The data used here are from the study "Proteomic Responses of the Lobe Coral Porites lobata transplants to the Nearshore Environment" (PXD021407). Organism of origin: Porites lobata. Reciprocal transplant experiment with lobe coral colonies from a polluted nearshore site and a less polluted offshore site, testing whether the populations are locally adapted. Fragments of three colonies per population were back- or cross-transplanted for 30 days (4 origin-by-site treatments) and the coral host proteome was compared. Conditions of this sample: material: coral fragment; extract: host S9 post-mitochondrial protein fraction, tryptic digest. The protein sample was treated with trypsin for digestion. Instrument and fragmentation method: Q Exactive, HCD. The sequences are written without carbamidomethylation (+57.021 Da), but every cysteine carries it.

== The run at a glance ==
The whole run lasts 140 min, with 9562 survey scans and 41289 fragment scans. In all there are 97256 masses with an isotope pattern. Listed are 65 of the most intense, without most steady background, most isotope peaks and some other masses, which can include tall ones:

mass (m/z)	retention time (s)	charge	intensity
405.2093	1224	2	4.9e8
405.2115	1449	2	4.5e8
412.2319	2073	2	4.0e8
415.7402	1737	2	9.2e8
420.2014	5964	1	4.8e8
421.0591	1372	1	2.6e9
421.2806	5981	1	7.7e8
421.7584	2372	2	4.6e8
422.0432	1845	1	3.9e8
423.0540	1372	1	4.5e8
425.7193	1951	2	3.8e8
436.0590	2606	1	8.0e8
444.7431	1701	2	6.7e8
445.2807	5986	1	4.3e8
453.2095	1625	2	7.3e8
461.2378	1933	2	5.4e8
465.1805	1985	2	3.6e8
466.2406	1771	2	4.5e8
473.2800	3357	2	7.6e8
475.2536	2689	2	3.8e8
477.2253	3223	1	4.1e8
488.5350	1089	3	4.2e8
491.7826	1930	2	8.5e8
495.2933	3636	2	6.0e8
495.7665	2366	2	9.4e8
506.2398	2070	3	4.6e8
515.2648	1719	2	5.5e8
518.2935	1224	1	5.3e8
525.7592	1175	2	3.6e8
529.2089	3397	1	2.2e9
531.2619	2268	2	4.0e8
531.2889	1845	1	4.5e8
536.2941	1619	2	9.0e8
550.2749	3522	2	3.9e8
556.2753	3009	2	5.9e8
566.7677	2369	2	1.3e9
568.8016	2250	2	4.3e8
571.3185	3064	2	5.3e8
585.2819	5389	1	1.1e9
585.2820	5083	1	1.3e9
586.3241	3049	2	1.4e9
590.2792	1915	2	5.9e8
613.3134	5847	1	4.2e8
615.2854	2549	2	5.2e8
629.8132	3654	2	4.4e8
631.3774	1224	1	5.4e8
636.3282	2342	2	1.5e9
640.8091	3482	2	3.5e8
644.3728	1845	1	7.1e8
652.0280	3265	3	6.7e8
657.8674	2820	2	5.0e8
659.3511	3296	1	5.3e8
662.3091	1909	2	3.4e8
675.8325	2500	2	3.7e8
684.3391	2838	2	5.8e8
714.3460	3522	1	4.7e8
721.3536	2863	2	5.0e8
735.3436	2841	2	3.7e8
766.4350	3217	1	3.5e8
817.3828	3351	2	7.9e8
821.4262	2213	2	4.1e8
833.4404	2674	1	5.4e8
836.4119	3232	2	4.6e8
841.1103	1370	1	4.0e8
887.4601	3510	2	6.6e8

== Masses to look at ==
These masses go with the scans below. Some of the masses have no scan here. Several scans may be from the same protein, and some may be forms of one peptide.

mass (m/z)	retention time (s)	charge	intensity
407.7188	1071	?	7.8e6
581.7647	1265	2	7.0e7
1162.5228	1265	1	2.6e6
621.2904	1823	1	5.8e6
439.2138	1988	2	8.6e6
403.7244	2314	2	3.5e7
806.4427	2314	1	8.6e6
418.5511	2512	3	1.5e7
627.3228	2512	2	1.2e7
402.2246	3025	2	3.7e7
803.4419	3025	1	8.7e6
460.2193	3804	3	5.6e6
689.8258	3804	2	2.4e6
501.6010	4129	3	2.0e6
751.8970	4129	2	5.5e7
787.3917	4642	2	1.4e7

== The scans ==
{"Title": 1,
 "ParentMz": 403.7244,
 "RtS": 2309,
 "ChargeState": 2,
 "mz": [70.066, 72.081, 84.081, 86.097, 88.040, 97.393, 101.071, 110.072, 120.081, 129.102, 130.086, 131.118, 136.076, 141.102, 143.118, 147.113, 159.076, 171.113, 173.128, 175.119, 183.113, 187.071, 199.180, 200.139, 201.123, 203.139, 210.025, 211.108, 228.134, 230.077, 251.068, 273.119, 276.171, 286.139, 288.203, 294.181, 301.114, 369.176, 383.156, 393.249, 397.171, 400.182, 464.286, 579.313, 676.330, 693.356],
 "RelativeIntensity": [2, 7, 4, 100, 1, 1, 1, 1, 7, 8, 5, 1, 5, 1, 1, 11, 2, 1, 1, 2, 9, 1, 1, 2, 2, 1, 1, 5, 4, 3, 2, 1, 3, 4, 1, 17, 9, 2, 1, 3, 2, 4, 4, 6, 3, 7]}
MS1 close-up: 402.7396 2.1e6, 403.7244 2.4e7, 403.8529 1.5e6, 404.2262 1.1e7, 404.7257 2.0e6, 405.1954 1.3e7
Ranked matches:
  LNDAVFK (confidence 99%)
Source protein: Uncharacterized protein (PLOB_00041984, A0ABN8PDR6)
Peak annotations: 72.081 [imm. V], 84.081 [imm. K-17], 86.097 [imm. L/I], 88.040 [imm. D], 120.081 [imm. F], 129.102 [y1-18], 130.086 [y1-17], 143.118 [internal-AV-28], 147.113 [y1], 159.076 [internal-DA-28], 171.113 [internal-AV], 187.071 [internal-DA], 200.139 [a2], 211.108 [b2-17], 228.134 [b2], 230.077 [internal-ND], 276.171 [y2-18], 286.139 [internal-DAV], 294.181 [y2], 301.114 [internal-NDA], 393.249 [y3], 397.171 [b4-17], 400.182 [internal-NDAV], 464.286 [y4], 579.313 [y5], 676.330 [y6-17], 693.356 [y6]

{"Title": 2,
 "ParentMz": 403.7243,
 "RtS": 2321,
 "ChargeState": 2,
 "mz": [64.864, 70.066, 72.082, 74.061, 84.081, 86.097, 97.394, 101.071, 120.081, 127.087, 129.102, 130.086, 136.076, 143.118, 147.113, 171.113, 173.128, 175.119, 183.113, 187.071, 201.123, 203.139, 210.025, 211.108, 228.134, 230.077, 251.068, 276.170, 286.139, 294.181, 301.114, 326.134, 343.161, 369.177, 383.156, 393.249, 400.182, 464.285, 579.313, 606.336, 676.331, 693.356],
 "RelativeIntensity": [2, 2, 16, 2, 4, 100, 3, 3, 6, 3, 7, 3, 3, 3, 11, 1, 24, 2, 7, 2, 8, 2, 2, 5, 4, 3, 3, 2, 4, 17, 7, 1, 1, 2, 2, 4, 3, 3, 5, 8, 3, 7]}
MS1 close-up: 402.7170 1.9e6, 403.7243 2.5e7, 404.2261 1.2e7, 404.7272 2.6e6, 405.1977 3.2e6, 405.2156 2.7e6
The same precursor as scan 1 and at about the same time. Recurring here: that scan's b2, y1, y2, y3, y4, y5 and y6.
Ranked matches:
  LNDAVFK (confidence 99%)
Source protein: Uncharacterized protein (PLOB_00041984, A0ABN8PDR6)
Peak annotations: 72.082 [imm. V], 84.081 [imm. K-17], 86.097 [imm. L/I], 120.081 [imm. F], 129.102 [y1-18], 130.086 [y1-17], 143.118 [internal-AV-28], 147.113 [y1], 171.113 [internal-AV], 187.071 [internal-DA], 211.108 [b2-17], 228.134 [b2], 230.077 [internal-ND], 276.170 [y2-18], 286.139 [internal-DAV], 294.181 [y2], 301.114 [internal-NDA], 326.134 [b3-17], 343.161 [b3], 393.249 [y3], 400.182 [internal-NDAV], 464.285 [y4], 579.313 [y5], 676.331 [y6-17], 693.356 [y6]

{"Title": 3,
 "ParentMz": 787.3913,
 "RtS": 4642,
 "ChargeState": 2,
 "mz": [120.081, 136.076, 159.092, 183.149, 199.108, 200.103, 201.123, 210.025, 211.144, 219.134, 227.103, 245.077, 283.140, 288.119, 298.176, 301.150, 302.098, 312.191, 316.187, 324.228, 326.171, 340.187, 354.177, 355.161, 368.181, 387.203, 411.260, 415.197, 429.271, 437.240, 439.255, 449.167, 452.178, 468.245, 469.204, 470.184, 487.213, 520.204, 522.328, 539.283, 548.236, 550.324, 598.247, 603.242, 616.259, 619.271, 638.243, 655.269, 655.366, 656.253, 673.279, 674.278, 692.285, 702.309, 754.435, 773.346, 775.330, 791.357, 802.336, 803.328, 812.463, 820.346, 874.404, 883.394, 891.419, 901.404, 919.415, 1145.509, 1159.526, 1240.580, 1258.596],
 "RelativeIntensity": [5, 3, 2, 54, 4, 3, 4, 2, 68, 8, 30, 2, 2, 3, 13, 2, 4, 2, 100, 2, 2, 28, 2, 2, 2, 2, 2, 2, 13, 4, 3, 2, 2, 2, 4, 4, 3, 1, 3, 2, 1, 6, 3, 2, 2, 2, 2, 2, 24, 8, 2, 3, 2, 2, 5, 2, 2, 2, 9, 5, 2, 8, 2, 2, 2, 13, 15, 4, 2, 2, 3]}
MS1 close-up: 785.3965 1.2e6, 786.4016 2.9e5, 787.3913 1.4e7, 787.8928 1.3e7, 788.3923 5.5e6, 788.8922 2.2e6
Ranked matches:
  QATADEGFVPELPLS (confidence 99%)
Source protein: Uncharacterized protein (PLOB_00041984, A0ABN8PDR6)
Peak annotations: 120.081 [imm. F], 183.149 [internal-LP-28], 199.108 [internal-PE-28], 200.103 [b2], 201.123 [y2-18], 211.144 [internal-LP], 219.134 [y2], 227.103 [internal-PE], 245.077 [internal-DE], 283.140 [b3-18], 288.119 [internal-TAD], 298.176 [y3-18], 301.150 [b3], 302.098 [internal-DEG], 316.187 [y3], 324.228 [internal-LPL], 326.171 [internal-VPE], 340.187 [internal-PEL], 354.177 [b4-18], 355.161 [b4-17], 411.260 [y4-18], 429.271 [y4], 437.240 [internal-PELP], 439.255 [internal-VPEL], 449.167 [internal-DEGF], 469.204 [b5-18], 470.184 [b5-17], 487.213 [b5], 550.324 [internal-PELPL], 598.247 [b6-18], 616.259 [b6], 655.269 [b7-18], 655.366 [y6], 656.253 [b7-17], 673.279 [b7], 754.435 [y7], 802.336 [b8-18], 803.328 [b8-17], 820.346 [b8], 891.419 [a9], 901.404 [b9-18], 919.415 [b9], 1145.509 [b11], 1240.580 [b12-18], 1258.596 [b12]

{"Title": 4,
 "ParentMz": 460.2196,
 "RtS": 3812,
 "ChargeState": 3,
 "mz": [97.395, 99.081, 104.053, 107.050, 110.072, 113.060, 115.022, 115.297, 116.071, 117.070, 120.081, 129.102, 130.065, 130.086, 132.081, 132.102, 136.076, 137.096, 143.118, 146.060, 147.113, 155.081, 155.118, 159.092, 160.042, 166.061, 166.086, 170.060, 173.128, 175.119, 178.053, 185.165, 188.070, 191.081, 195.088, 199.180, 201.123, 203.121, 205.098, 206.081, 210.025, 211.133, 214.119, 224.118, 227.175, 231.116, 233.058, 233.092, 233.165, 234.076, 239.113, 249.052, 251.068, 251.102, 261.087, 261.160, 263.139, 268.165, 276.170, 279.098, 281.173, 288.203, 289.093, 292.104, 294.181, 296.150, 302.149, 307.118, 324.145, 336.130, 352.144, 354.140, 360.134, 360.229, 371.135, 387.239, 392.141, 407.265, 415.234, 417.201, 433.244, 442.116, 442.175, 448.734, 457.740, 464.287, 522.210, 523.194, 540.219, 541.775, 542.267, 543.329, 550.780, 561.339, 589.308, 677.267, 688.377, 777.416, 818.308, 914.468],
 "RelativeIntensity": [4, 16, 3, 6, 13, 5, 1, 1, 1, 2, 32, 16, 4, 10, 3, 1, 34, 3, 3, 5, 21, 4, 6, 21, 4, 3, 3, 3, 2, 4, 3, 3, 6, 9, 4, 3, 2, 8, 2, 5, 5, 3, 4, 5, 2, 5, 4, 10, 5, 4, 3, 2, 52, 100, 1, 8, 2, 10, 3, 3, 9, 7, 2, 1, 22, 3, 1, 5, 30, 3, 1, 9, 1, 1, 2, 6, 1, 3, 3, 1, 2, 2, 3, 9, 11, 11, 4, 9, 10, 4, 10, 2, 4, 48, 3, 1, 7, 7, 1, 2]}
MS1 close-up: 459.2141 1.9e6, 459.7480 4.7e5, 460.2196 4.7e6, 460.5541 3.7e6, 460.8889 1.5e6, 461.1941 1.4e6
Ranked matches:
  DYWHTDPGLFK (confidence 99%)
Source protein: Uncharacterized protein (PLOB_00041984, A0ABN8PDR6)
Peak annotations: 110.072 [imm. H], 120.081 [imm. F], 129.102 [y1-18], 130.086 [y1-17], 136.076 [imm. Y], 147.113 [y1], 155.081 [internal-PG], 159.092 [imm. W], 233.165 [internal-LF-28], 239.113 [internal-HT], 251.102 [a2], 261.087 [b2-18], 261.160 [internal-LF], 268.165 [internal-PGL], 276.170 [y2-18], 279.098 [b2], 281.173 [y5^2], 294.181 [y2], 296.150 [internal-WH-28], 324.145 [internal-WH], 336.130 [internal-HTD-18], 352.144 [b5^2], 354.140 [internal-HTD], 407.265 [y3], 415.234 [internal-PGLF], 448.734 [y8-18^2], 457.740 [y8^2], 464.287 [y4], 540.219 [internal-WHTD], 541.775 [y9-18^2], 542.267 [y9-17^2], 550.780 [y9^2], 561.339 [y5], 777.416 [y7], 818.308 [b6], 914.468 [y8]

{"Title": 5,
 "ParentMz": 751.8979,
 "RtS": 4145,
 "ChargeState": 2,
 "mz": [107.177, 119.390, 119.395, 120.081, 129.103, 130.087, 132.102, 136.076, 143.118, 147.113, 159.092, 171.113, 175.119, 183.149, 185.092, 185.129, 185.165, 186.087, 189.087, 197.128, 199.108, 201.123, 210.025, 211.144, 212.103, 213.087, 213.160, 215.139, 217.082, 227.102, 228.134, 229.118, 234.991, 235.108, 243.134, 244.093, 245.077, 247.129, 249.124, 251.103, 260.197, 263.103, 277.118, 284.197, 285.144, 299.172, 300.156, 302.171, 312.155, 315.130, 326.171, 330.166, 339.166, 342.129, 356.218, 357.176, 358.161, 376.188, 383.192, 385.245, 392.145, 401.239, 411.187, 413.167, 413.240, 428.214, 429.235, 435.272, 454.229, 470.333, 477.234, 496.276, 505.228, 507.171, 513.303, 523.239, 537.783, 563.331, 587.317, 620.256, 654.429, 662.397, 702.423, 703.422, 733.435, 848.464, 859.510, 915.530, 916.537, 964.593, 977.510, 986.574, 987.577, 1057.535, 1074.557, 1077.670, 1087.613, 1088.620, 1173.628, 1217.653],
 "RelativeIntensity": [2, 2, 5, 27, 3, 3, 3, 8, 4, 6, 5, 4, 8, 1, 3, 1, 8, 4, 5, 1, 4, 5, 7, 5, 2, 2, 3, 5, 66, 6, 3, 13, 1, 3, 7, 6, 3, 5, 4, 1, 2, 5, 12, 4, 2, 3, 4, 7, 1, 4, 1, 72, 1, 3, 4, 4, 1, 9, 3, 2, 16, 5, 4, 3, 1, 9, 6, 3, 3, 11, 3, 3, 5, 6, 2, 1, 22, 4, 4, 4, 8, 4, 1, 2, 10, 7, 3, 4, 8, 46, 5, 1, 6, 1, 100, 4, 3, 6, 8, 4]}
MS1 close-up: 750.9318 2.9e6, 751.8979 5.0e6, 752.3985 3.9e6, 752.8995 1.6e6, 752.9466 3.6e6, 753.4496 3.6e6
Ranked matches:
  SEIVPEDAVQFIR (confidence 99%)
Source protein: Uncharacterized protein (PLOB_00041984, A0ABN8PDR6)
Peak annotations: 120.081 [imm. F], 143.118 [internal-AV-28], 171.113 [internal-AV], 175.119 [y1], 185.165 [internal-IV-28], 189.087 [a2], 197.128 [internal-VP], 199.108 [internal-PE-28], 213.160 [internal-IV], 215.139 [internal-EI-28], 217.082 [b2], 227.102 [internal-PE], 228.134 [internal-VQ], 243.134 [internal-EI], 245.077 [internal-ED], 299.172 [internal-AVQ], 302.171 [a3], 312.155 [b3-18], 326.171 [internal-VPE], 330.166 [b3], 342.129 [internal-PED], 401.239 [a4], 413.167 [internal-PEDA], 429.235 [b4], 435.272 [y3], 537.783 [y9^2], 563.331 [y4], 587.317 [y10^2], 662.397 [y5], 733.435 [y6], 848.464 [y7], 977.510 [y8], 1057.535 [y9-17], 1074.557 [y9], 1173.628 [y10]

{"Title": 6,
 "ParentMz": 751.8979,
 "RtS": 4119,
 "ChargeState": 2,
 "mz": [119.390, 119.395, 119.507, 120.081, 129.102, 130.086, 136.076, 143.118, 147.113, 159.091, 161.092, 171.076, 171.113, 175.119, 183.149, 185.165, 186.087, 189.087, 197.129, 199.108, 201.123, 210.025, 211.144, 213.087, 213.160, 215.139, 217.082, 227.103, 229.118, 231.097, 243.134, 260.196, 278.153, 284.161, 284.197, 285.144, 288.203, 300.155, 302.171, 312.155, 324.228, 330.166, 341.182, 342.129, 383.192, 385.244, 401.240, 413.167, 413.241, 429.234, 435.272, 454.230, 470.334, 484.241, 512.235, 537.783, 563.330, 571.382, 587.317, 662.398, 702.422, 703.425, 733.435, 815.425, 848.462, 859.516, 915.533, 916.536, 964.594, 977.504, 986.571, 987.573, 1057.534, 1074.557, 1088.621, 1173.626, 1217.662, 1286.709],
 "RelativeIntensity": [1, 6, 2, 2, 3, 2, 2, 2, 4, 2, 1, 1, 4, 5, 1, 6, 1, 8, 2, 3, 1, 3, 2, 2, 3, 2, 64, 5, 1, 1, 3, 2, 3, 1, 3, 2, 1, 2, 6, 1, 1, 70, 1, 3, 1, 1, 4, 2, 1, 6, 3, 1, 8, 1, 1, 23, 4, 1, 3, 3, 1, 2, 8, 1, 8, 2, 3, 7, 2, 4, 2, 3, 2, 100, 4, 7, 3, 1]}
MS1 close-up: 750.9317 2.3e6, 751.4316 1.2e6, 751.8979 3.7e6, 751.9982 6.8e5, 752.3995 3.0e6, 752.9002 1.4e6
Same precursor as scan 5 and at about the same time. Shared peaks include that scan's y5, y6, y7, y8, y9, y9^2, y10 and y10^2.
Ranked matches:
  SEIVPEDAVQFIR (confidence 99%)
Source protein: Uncharacterized protein (PLOB_00041984, A0ABN8PDR6)
Peak annotations: 120.081 [imm. F], 143.118 [internal-AV-28], 171.113 [internal-AV], 175.119 [y1], 185.165 [internal-IV-28], 189.087 [a2], 197.129 [internal-VP], 199.108 [internal-PE-28], 213.160 [internal-IV], 215.139 [internal-EI-28], 217.082 [b2], 227.103 [internal-PE], 243.134 [internal-EI], 288.203 [y2], 302.171 [a3], 312.155 [b3-18], 330.166 [b3], 342.129 [internal-PED], 401.240 [a4], 413.167 [internal-PEDA], 429.234 [b4], 435.272 [y3], 512.235 [internal-PEDAV], 537.783 [y9^2], 563.330 [y4], 587.317 [y10^2], 662.398 [y5], 733.435 [y6], 848.462 [y7], 977.504 [y8], 1057.534 [y9-17], 1074.557 [y9], 1173.626 [y10], 1286.709 [y11]

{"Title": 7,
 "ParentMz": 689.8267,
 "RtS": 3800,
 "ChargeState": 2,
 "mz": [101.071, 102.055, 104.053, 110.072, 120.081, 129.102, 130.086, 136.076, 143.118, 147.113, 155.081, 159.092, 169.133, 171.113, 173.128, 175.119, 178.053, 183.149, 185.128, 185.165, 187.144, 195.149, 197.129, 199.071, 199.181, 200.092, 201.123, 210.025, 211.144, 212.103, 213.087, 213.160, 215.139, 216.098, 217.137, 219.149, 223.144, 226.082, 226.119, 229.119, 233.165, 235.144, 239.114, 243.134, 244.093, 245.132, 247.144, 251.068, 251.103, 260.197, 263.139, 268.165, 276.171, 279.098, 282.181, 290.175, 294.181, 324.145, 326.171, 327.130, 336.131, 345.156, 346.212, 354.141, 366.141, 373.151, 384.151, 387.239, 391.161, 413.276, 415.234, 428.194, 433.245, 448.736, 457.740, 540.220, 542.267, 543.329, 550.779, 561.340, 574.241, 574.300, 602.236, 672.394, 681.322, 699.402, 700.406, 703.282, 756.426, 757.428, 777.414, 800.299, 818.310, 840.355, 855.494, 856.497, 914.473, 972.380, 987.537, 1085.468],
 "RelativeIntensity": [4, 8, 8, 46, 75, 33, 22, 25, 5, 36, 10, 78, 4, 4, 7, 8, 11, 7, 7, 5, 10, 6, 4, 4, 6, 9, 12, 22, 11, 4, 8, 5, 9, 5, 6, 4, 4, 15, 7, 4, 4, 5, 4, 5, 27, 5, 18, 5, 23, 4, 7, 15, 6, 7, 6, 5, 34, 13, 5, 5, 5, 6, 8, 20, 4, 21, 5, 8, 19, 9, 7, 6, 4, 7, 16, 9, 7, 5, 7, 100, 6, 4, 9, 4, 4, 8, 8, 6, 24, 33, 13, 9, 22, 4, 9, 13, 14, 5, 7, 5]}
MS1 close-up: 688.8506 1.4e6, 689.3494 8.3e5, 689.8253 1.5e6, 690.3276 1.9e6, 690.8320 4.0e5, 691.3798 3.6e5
Same neutral mass as scan 4, at another charge and at about the same time. Recurring here: that scan's b6, y1, y2, y5, y7, y8, y8^2 and y9^2.
Ranked matches:
  DYWHTDPGLFK (confidence 99%)
Source protein: Uncharacterized protein (PLOB_00041984, A0ABN8PDR6)
Peak annotations: 110.072 [imm. H], 120.081 [imm. F], 129.102 [y1-18], 130.086 [y1-17], 136.076 [imm. Y], 143.118 [internal-GL-28], 147.113 [y1], 155.081 [internal-PG], 159.092 [imm. W], 171.113 [internal-GL], 213.087 [internal-DP], 239.114 [internal-HT], 251.103 [a2], 268.165 [internal-PGL], 276.171 [y2-18], 279.098 [b2], 294.181 [y2], 324.145 [internal-WH], 336.131 [internal-HTD-18], 354.141 [internal-HTD], 415.234 [internal-PGLF], 448.736 [y8-18^2], 457.740 [y8^2], 540.220 [internal-WHTD], 542.267 [y9-17^2], 550.779 [y9^2], 561.340 [y5], 574.241 [a4], 602.236 [b4], 703.282 [b5], 777.414 [y7], 800.299 [b6-18], 818.310 [b6], 914.473 [y8], 972.380 [b8], 1085.468 [b9]
Apparently also in the isolation window: ENFMVGPGGDILK [z=2] - 244.093 [b2], 260.197 [y2], 391.161 [b3], 699.402 [y7], 756.426 [y8], 855.494 [y9]

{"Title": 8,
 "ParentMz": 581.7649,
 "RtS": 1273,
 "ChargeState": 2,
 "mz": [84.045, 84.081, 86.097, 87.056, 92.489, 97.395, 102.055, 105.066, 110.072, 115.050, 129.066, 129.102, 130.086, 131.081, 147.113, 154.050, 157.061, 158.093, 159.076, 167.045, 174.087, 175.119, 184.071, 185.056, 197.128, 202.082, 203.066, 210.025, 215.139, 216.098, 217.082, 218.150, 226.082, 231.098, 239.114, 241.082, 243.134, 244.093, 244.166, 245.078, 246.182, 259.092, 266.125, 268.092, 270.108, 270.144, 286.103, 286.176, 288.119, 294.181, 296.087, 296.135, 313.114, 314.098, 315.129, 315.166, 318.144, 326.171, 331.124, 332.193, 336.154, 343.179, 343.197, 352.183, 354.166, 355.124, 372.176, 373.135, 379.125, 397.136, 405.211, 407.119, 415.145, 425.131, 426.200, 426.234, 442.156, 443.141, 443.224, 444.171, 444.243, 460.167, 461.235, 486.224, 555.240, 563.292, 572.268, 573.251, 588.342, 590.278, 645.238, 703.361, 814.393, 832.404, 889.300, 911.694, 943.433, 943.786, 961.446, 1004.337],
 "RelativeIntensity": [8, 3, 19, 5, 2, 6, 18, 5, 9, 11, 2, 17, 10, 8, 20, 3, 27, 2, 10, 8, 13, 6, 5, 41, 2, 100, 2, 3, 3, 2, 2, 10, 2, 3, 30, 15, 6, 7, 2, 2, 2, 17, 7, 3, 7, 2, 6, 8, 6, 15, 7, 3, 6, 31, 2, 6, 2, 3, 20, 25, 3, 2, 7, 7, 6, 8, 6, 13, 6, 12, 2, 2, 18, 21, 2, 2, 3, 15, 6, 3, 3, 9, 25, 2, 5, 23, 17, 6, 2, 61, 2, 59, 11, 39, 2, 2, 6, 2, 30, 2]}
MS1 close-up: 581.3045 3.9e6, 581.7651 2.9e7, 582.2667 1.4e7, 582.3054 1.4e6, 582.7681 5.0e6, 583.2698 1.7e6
Ranked matches:
  SNEEIEENAK (confidence 99%)
Source protein: Uncharacterized protein (PLOB_00041984, A0ABN8PDR6)
Peak annotations: 84.045 [imm. E-18], 84.081 [imm. K-17], 86.097 [imm. L/I], 87.056 [imm. N], 102.055 [imm. E], 129.102 [y1-18], 130.086 [y1-17], 147.113 [y1], 174.087 [a2], 184.071 [b2-18], 185.056 [b2-17], 202.082 [b2], 215.139 [internal-EI-28], 216.098 [internal-NE-28], 218.150 [y2], 226.082 [internal-NE-18], 231.098 [internal-EE-28], 241.082 [internal-EE-18], 243.134 [internal-EI], 244.093 [internal-NE], 259.092 [internal-EE], 313.114 [b3-18], 314.098 [b3-17], 315.129 [internal-ENA], 315.166 [y3-17], 331.124 [b3], 332.193 [y3], 343.179 [y6-18^2], 352.183 [y6^2], 354.166 [internal-EEI-18], 355.124 [internal-NEE-18], 372.176 [internal-EEI], 373.135 [internal-NEE], 442.156 [b4-18], 443.141 [b4-17], 443.224 [y4-18], 444.171 [internal-EENA], 460.167 [b4], 461.235 [y4], 555.240 [b5-18], 572.268 [y5-18], 573.251 [b5], 590.278 [y5], 703.361 [y6], 814.393 [y7-18], 832.404 [y7], 943.433 [y8-18], 961.446 [y8]

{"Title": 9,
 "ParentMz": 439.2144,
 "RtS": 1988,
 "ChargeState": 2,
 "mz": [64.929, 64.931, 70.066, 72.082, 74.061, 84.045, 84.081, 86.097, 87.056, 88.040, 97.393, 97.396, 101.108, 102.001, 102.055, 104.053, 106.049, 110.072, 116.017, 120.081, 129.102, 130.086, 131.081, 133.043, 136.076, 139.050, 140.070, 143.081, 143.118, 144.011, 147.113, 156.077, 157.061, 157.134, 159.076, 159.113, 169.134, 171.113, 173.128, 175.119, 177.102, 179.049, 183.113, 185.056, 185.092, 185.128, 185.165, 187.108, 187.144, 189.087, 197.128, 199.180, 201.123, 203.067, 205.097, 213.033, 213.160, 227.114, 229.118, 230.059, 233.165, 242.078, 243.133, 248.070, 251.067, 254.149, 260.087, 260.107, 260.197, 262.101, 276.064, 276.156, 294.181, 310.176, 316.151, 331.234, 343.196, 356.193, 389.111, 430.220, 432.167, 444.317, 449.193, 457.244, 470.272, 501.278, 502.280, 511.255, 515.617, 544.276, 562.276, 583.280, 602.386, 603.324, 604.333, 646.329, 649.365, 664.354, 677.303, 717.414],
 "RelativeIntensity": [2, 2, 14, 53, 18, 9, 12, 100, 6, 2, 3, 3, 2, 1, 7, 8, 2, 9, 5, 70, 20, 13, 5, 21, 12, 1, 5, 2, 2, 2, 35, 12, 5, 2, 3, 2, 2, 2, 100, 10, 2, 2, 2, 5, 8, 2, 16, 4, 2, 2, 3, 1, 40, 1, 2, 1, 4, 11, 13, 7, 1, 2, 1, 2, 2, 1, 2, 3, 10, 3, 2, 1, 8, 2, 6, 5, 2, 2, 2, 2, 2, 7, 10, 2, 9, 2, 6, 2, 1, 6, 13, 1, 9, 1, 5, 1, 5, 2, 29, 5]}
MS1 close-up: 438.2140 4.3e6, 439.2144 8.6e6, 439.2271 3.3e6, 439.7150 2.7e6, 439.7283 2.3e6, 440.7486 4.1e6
Ranked matches:
  SLDLCNR (confidence 30%)
Source protein: Uncharacterized protein (PLOB_00041984, A0ABN8PDR6), if the peptide is right
Peak annotations: 86.097 [imm. L/I], 87.056 [imm. N], 88.040 [imm. D], 133.043 [imm. C(cam)], 173.128 [a2], 175.119 [y1], 183.113 [b2-18], 201.123 [b2], 316.151 [b3], 432.167 [y3-17], 449.193 [y3], 562.276 [y4], 677.303 [y5]
Apparently also in the isolation window: CDGTLALK [z=2] - 147.113 [y1], 260.197 [y2], 276.064 [b2], 331.234 [y3], 444.317 [y4], 602.386 [y6], 717.414 [y7]

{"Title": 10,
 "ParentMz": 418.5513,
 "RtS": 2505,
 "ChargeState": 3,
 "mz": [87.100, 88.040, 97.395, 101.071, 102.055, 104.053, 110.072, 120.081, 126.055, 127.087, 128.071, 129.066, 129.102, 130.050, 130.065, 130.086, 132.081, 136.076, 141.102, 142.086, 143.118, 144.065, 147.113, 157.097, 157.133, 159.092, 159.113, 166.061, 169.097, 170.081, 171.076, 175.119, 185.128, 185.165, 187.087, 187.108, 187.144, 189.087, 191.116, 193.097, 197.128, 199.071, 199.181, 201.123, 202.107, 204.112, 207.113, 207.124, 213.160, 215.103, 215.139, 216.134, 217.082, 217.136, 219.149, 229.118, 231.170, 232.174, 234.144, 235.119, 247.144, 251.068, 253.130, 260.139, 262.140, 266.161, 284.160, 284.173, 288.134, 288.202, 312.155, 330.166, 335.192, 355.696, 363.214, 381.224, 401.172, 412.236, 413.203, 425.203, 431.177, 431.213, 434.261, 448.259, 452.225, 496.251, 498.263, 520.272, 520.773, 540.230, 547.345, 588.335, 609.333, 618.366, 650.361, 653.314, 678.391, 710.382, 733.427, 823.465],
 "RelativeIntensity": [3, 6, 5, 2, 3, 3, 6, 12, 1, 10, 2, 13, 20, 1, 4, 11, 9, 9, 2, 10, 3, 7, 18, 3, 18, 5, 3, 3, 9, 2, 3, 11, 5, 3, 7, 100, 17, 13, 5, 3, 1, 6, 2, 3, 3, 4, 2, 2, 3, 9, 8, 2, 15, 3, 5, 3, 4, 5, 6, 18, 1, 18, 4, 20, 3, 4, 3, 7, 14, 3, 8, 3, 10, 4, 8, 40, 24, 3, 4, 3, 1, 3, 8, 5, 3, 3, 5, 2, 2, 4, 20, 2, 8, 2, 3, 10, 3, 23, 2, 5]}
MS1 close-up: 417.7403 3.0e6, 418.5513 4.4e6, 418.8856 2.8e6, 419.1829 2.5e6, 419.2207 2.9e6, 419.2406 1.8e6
Ranked matches:
  DVDTITLDPHK (confidence 99%)
Source protein: Uncharacterized protein (PLOB_00041984, A0ABN8PDR6)
Peak annotations: 88.040 [a1], 110.072 [imm. H], 129.102 [y1-18], 130.086 [y1-17], 147.113 [y1], 187.108 [a2], 191.116 [y3^2], 215.103 [b2], 266.161 [y2-18], 284.173 [y2], 312.155 [internal-DTI-18], 330.166 [internal-DTI], 355.696 [y6^2], 363.214 [y3-18], 381.224 [y3], 412.236 [y7^2], 431.177 [b4], 431.213 [internal-DTIT], 496.251 [y4], 520.272 [y9^2], 520.773 [y9^2 iso1], 609.333 [y5], 710.382 [y6], 823.465 [y7]

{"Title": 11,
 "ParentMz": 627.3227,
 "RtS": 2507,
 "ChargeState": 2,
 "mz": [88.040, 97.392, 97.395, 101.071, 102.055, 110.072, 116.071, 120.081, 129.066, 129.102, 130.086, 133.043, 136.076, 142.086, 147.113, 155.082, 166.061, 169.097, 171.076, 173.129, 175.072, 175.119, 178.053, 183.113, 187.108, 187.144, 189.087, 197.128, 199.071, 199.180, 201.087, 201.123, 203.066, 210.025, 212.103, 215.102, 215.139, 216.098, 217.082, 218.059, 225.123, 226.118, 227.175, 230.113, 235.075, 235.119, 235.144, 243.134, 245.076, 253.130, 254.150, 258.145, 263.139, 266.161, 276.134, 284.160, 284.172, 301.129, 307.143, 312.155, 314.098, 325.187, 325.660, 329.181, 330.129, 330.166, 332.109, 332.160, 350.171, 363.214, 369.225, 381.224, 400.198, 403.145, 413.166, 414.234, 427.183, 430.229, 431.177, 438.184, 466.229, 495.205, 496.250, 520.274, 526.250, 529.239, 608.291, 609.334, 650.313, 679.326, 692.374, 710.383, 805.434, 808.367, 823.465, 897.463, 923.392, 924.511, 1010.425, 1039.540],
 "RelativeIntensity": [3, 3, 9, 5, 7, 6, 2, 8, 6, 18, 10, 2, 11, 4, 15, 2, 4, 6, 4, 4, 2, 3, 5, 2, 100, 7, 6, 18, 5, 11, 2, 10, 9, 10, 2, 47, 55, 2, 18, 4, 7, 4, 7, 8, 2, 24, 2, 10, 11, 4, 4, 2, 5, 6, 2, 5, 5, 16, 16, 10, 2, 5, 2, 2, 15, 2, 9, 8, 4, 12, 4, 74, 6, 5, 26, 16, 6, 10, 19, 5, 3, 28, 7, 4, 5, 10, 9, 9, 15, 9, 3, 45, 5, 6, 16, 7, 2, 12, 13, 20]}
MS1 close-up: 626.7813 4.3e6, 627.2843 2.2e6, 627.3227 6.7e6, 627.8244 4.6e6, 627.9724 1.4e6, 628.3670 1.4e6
The same neutral mass as scan 10, at another charge and at about the same time. Shared peaks include that scan's y1, y2, y3, y4, y5, y6, y7 and y9^2.
Ranked matches:
  DVDTITLDPHK (confidence 99%)
Source protein: Uncharacterized protein (PLOB_00041984, A0ABN8PDR6)
Peak annotations: 88.040 [a1], 110.072 [imm. H], 129.102 [y1-18], 130.086 [y1-17], 147.113 [y1], 187.108 [a2], 187.144 [internal-TI-28], 189.087 [internal-DT-28], 197.128 [internal-TI-18], 199.071 [internal-DT-18], 215.102 [b2], 215.139 [internal-TI], 217.082 [internal-DT], 235.119 [internal-PH], 266.161 [y2-18], 284.172 [y2], 330.129 [b3], 363.214 [y3-18], 381.224 [y3], 413.166 [b4-18], 431.177 [b4], 496.250 [y4], 520.274 [y9^2], 526.250 [b5-18], 609.334 [y5], 692.374 [y6-18], 710.383 [y6], 823.465 [y7], 924.511 [y8], 1039.540 [y9]
Apparently also in the isolation window: EISDEAIGMCK [z=2] - 243.134 [b2], 307.143 [y2], 330.166 [b3], 438.184 [y3], 495.205 [y4], 608.291 [y5], 679.326 [y6], 808.367 [y7], 923.392 [y8], 1010.425 [y9]

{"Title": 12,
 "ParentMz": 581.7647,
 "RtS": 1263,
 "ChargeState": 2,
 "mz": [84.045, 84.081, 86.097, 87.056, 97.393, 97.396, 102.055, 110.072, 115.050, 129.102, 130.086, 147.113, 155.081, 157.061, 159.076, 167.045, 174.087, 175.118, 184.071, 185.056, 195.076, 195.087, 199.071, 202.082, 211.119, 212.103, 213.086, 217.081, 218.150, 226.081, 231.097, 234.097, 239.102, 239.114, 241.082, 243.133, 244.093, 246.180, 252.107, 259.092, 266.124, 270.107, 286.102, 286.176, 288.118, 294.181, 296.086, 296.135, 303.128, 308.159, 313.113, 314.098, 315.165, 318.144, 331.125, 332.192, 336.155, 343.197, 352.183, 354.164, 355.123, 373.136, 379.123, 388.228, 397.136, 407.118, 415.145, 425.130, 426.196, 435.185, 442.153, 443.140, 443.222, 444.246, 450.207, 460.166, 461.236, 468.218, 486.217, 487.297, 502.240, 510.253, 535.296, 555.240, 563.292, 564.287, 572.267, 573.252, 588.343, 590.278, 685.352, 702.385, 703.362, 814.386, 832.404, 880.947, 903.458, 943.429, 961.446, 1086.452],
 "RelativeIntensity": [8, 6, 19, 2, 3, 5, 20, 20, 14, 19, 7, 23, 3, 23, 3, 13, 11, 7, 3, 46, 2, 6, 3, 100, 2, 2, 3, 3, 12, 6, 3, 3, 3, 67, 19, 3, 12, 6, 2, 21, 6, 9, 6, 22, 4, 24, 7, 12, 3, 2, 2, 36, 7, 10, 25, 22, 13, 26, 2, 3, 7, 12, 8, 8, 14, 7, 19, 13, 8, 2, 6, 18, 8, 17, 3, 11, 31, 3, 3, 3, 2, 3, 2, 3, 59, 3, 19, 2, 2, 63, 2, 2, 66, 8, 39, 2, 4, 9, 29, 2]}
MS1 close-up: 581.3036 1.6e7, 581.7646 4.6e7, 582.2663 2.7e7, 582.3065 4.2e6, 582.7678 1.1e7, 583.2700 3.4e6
Same precursor as scan 8 and at about the same time. The peaks in common include scan 8's y2, y3, y4, y5, y6, y6^2, y7 and y8.
Ranked matches:
  SNEEIEENAK (confidence 99%)
Source protein: Uncharacterized protein (PLOB_00041984, A0ABN8PDR6)
Peak annotations: 84.045 [imm. E-18], 84.081 [imm. K-17], 86.097 [imm. L/I], 87.056 [imm. N], 102.055 [imm. E], 129.102 [y1-18], 130.086 [y1-17], 147.113 [y1], 174.087 [a2], 184.071 [b2-18], 185.056 [b2-17], 202.082 [b2], 218.150 [y2], 226.081 [internal-NE-18], 231.097 [internal-EE-28], 241.082 [internal-EE-18], 243.133 [internal-EI], 244.093 [internal-NE], 259.092 [internal-EE], 303.128 [a3], 313.113 [b3-18], 314.098 [b3-17], 315.165 [y3-17], 331.125 [b3], 332.192 [y3], 352.183 [y6^2], 355.123 [internal-NEE-18], 373.136 [internal-NEE], 442.153 [b4-18], 443.140 [b4-17], 443.222 [y4-18], 460.166 [b4], 461.236 [y4], 486.217 [internal-NEEI], 555.240 [b5-18], 572.267 [y5-18], 573.252 [b5], 590.278 [y5], 685.352 [y6-18], 703.362 [y6], 814.386 [y7-18], 832.404 [y7], 943.429 [y8-18], 961.446 [y8]

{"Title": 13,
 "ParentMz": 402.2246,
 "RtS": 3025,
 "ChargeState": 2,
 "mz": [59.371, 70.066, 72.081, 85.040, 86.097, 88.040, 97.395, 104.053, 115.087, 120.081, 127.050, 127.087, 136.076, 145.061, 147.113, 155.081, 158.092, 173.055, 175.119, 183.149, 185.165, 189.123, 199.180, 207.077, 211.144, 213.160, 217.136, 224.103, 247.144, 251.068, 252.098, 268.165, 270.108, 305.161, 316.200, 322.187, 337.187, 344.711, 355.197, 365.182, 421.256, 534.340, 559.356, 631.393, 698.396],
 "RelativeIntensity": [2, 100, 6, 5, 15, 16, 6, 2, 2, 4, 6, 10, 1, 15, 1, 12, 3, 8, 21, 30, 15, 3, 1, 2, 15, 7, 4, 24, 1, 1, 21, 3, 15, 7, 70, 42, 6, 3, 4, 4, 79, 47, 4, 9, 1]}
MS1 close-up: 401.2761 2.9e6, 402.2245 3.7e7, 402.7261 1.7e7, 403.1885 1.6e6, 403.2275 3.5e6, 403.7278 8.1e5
Ranked matches:
  DGPLVFR (confidence 99%)
Source protein: Uncharacterized protein (PLOB_00041984, A0ABN8PDR6)
Peak annotations: 70.066 [imm. P], 72.081 [imm. V], 86.097 [imm. L/I], 88.040 [a1], 120.081 [imm. F], 127.087 [internal-GP-28], 145.061 [a2], 155.081 [internal-GP], 158.092 [y1-17], 173.055 [b2], 175.119 [y1], 183.149 [internal-PL-28], 185.165 [internal-LV-28], 211.144 [internal-PL], 213.160 [internal-LV], 247.144 [internal-VF], 252.098 [b3-18], 268.165 [internal-GPL], 270.108 [b3], 305.161 [y2-17], 316.200 [y5^2], 322.187 [y2], 344.711 [y6^2], 365.182 [b4-18], 421.256 [y3], 534.340 [y4], 631.393 [y5]

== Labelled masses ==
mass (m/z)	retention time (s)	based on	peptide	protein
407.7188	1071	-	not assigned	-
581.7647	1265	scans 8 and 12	SNEEIEENAK	Uncharacterized protein (A0ABN8PDR6)
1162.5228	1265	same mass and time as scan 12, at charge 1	SNEEIEENAK	Uncharacterized protein (A0ABN8PDR6)
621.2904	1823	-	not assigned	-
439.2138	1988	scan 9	SLDLCNR (only a guess)	Uncharacterized protein (A0ABN8PDR6), if the peptide is right
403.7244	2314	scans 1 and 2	LNDAVFK	Uncharacterized protein (A0ABN8PDR6)
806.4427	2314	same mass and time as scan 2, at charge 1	LNDAVFK	Uncharacterized protein (A0ABN8PDR6)
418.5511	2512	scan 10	DVDTITLDPHK	Uncharacterized protein (A0ABN8PDR6)
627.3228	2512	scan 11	DVDTITLDPHK	Uncharacterized protein (A0ABN8PDR6)
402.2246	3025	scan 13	DGPLVFR	Uncharacterized protein (A0ABN8PDR6)
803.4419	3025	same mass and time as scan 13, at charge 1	DGPLVFR	Uncharacterized protein (A0ABN8PDR6)
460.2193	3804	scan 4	DYWHTDPGLFK	Uncharacterized protein (A0ABN8PDR6)
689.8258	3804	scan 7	DYWHTDPGLFK	Uncharacterized protein (A0ABN8PDR6)
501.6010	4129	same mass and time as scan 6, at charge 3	SEIVPEDAVQFIR	Uncharacterized protein (A0ABN8PDR6)
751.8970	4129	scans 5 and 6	SEIVPEDAVQFIR	Uncharacterized protein (A0ABN8PDR6)
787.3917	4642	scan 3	QATADEGFVPELPLS	Uncharacterized protein (A0ABN8PDR6)

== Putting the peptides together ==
- Scans 1, 2, 3, 4, 5, 6, 7, 8, 10, 11, 12 and 13: 7 peptides of Uncharacterized protein (PLOB_00041984, A0ABN8PDR6). These scans cover residues 319-333, 345-355, 463-475, 482-491, 528-534, 683-689 and 858-868 of its 868 residues. Scan 9 may belong here too.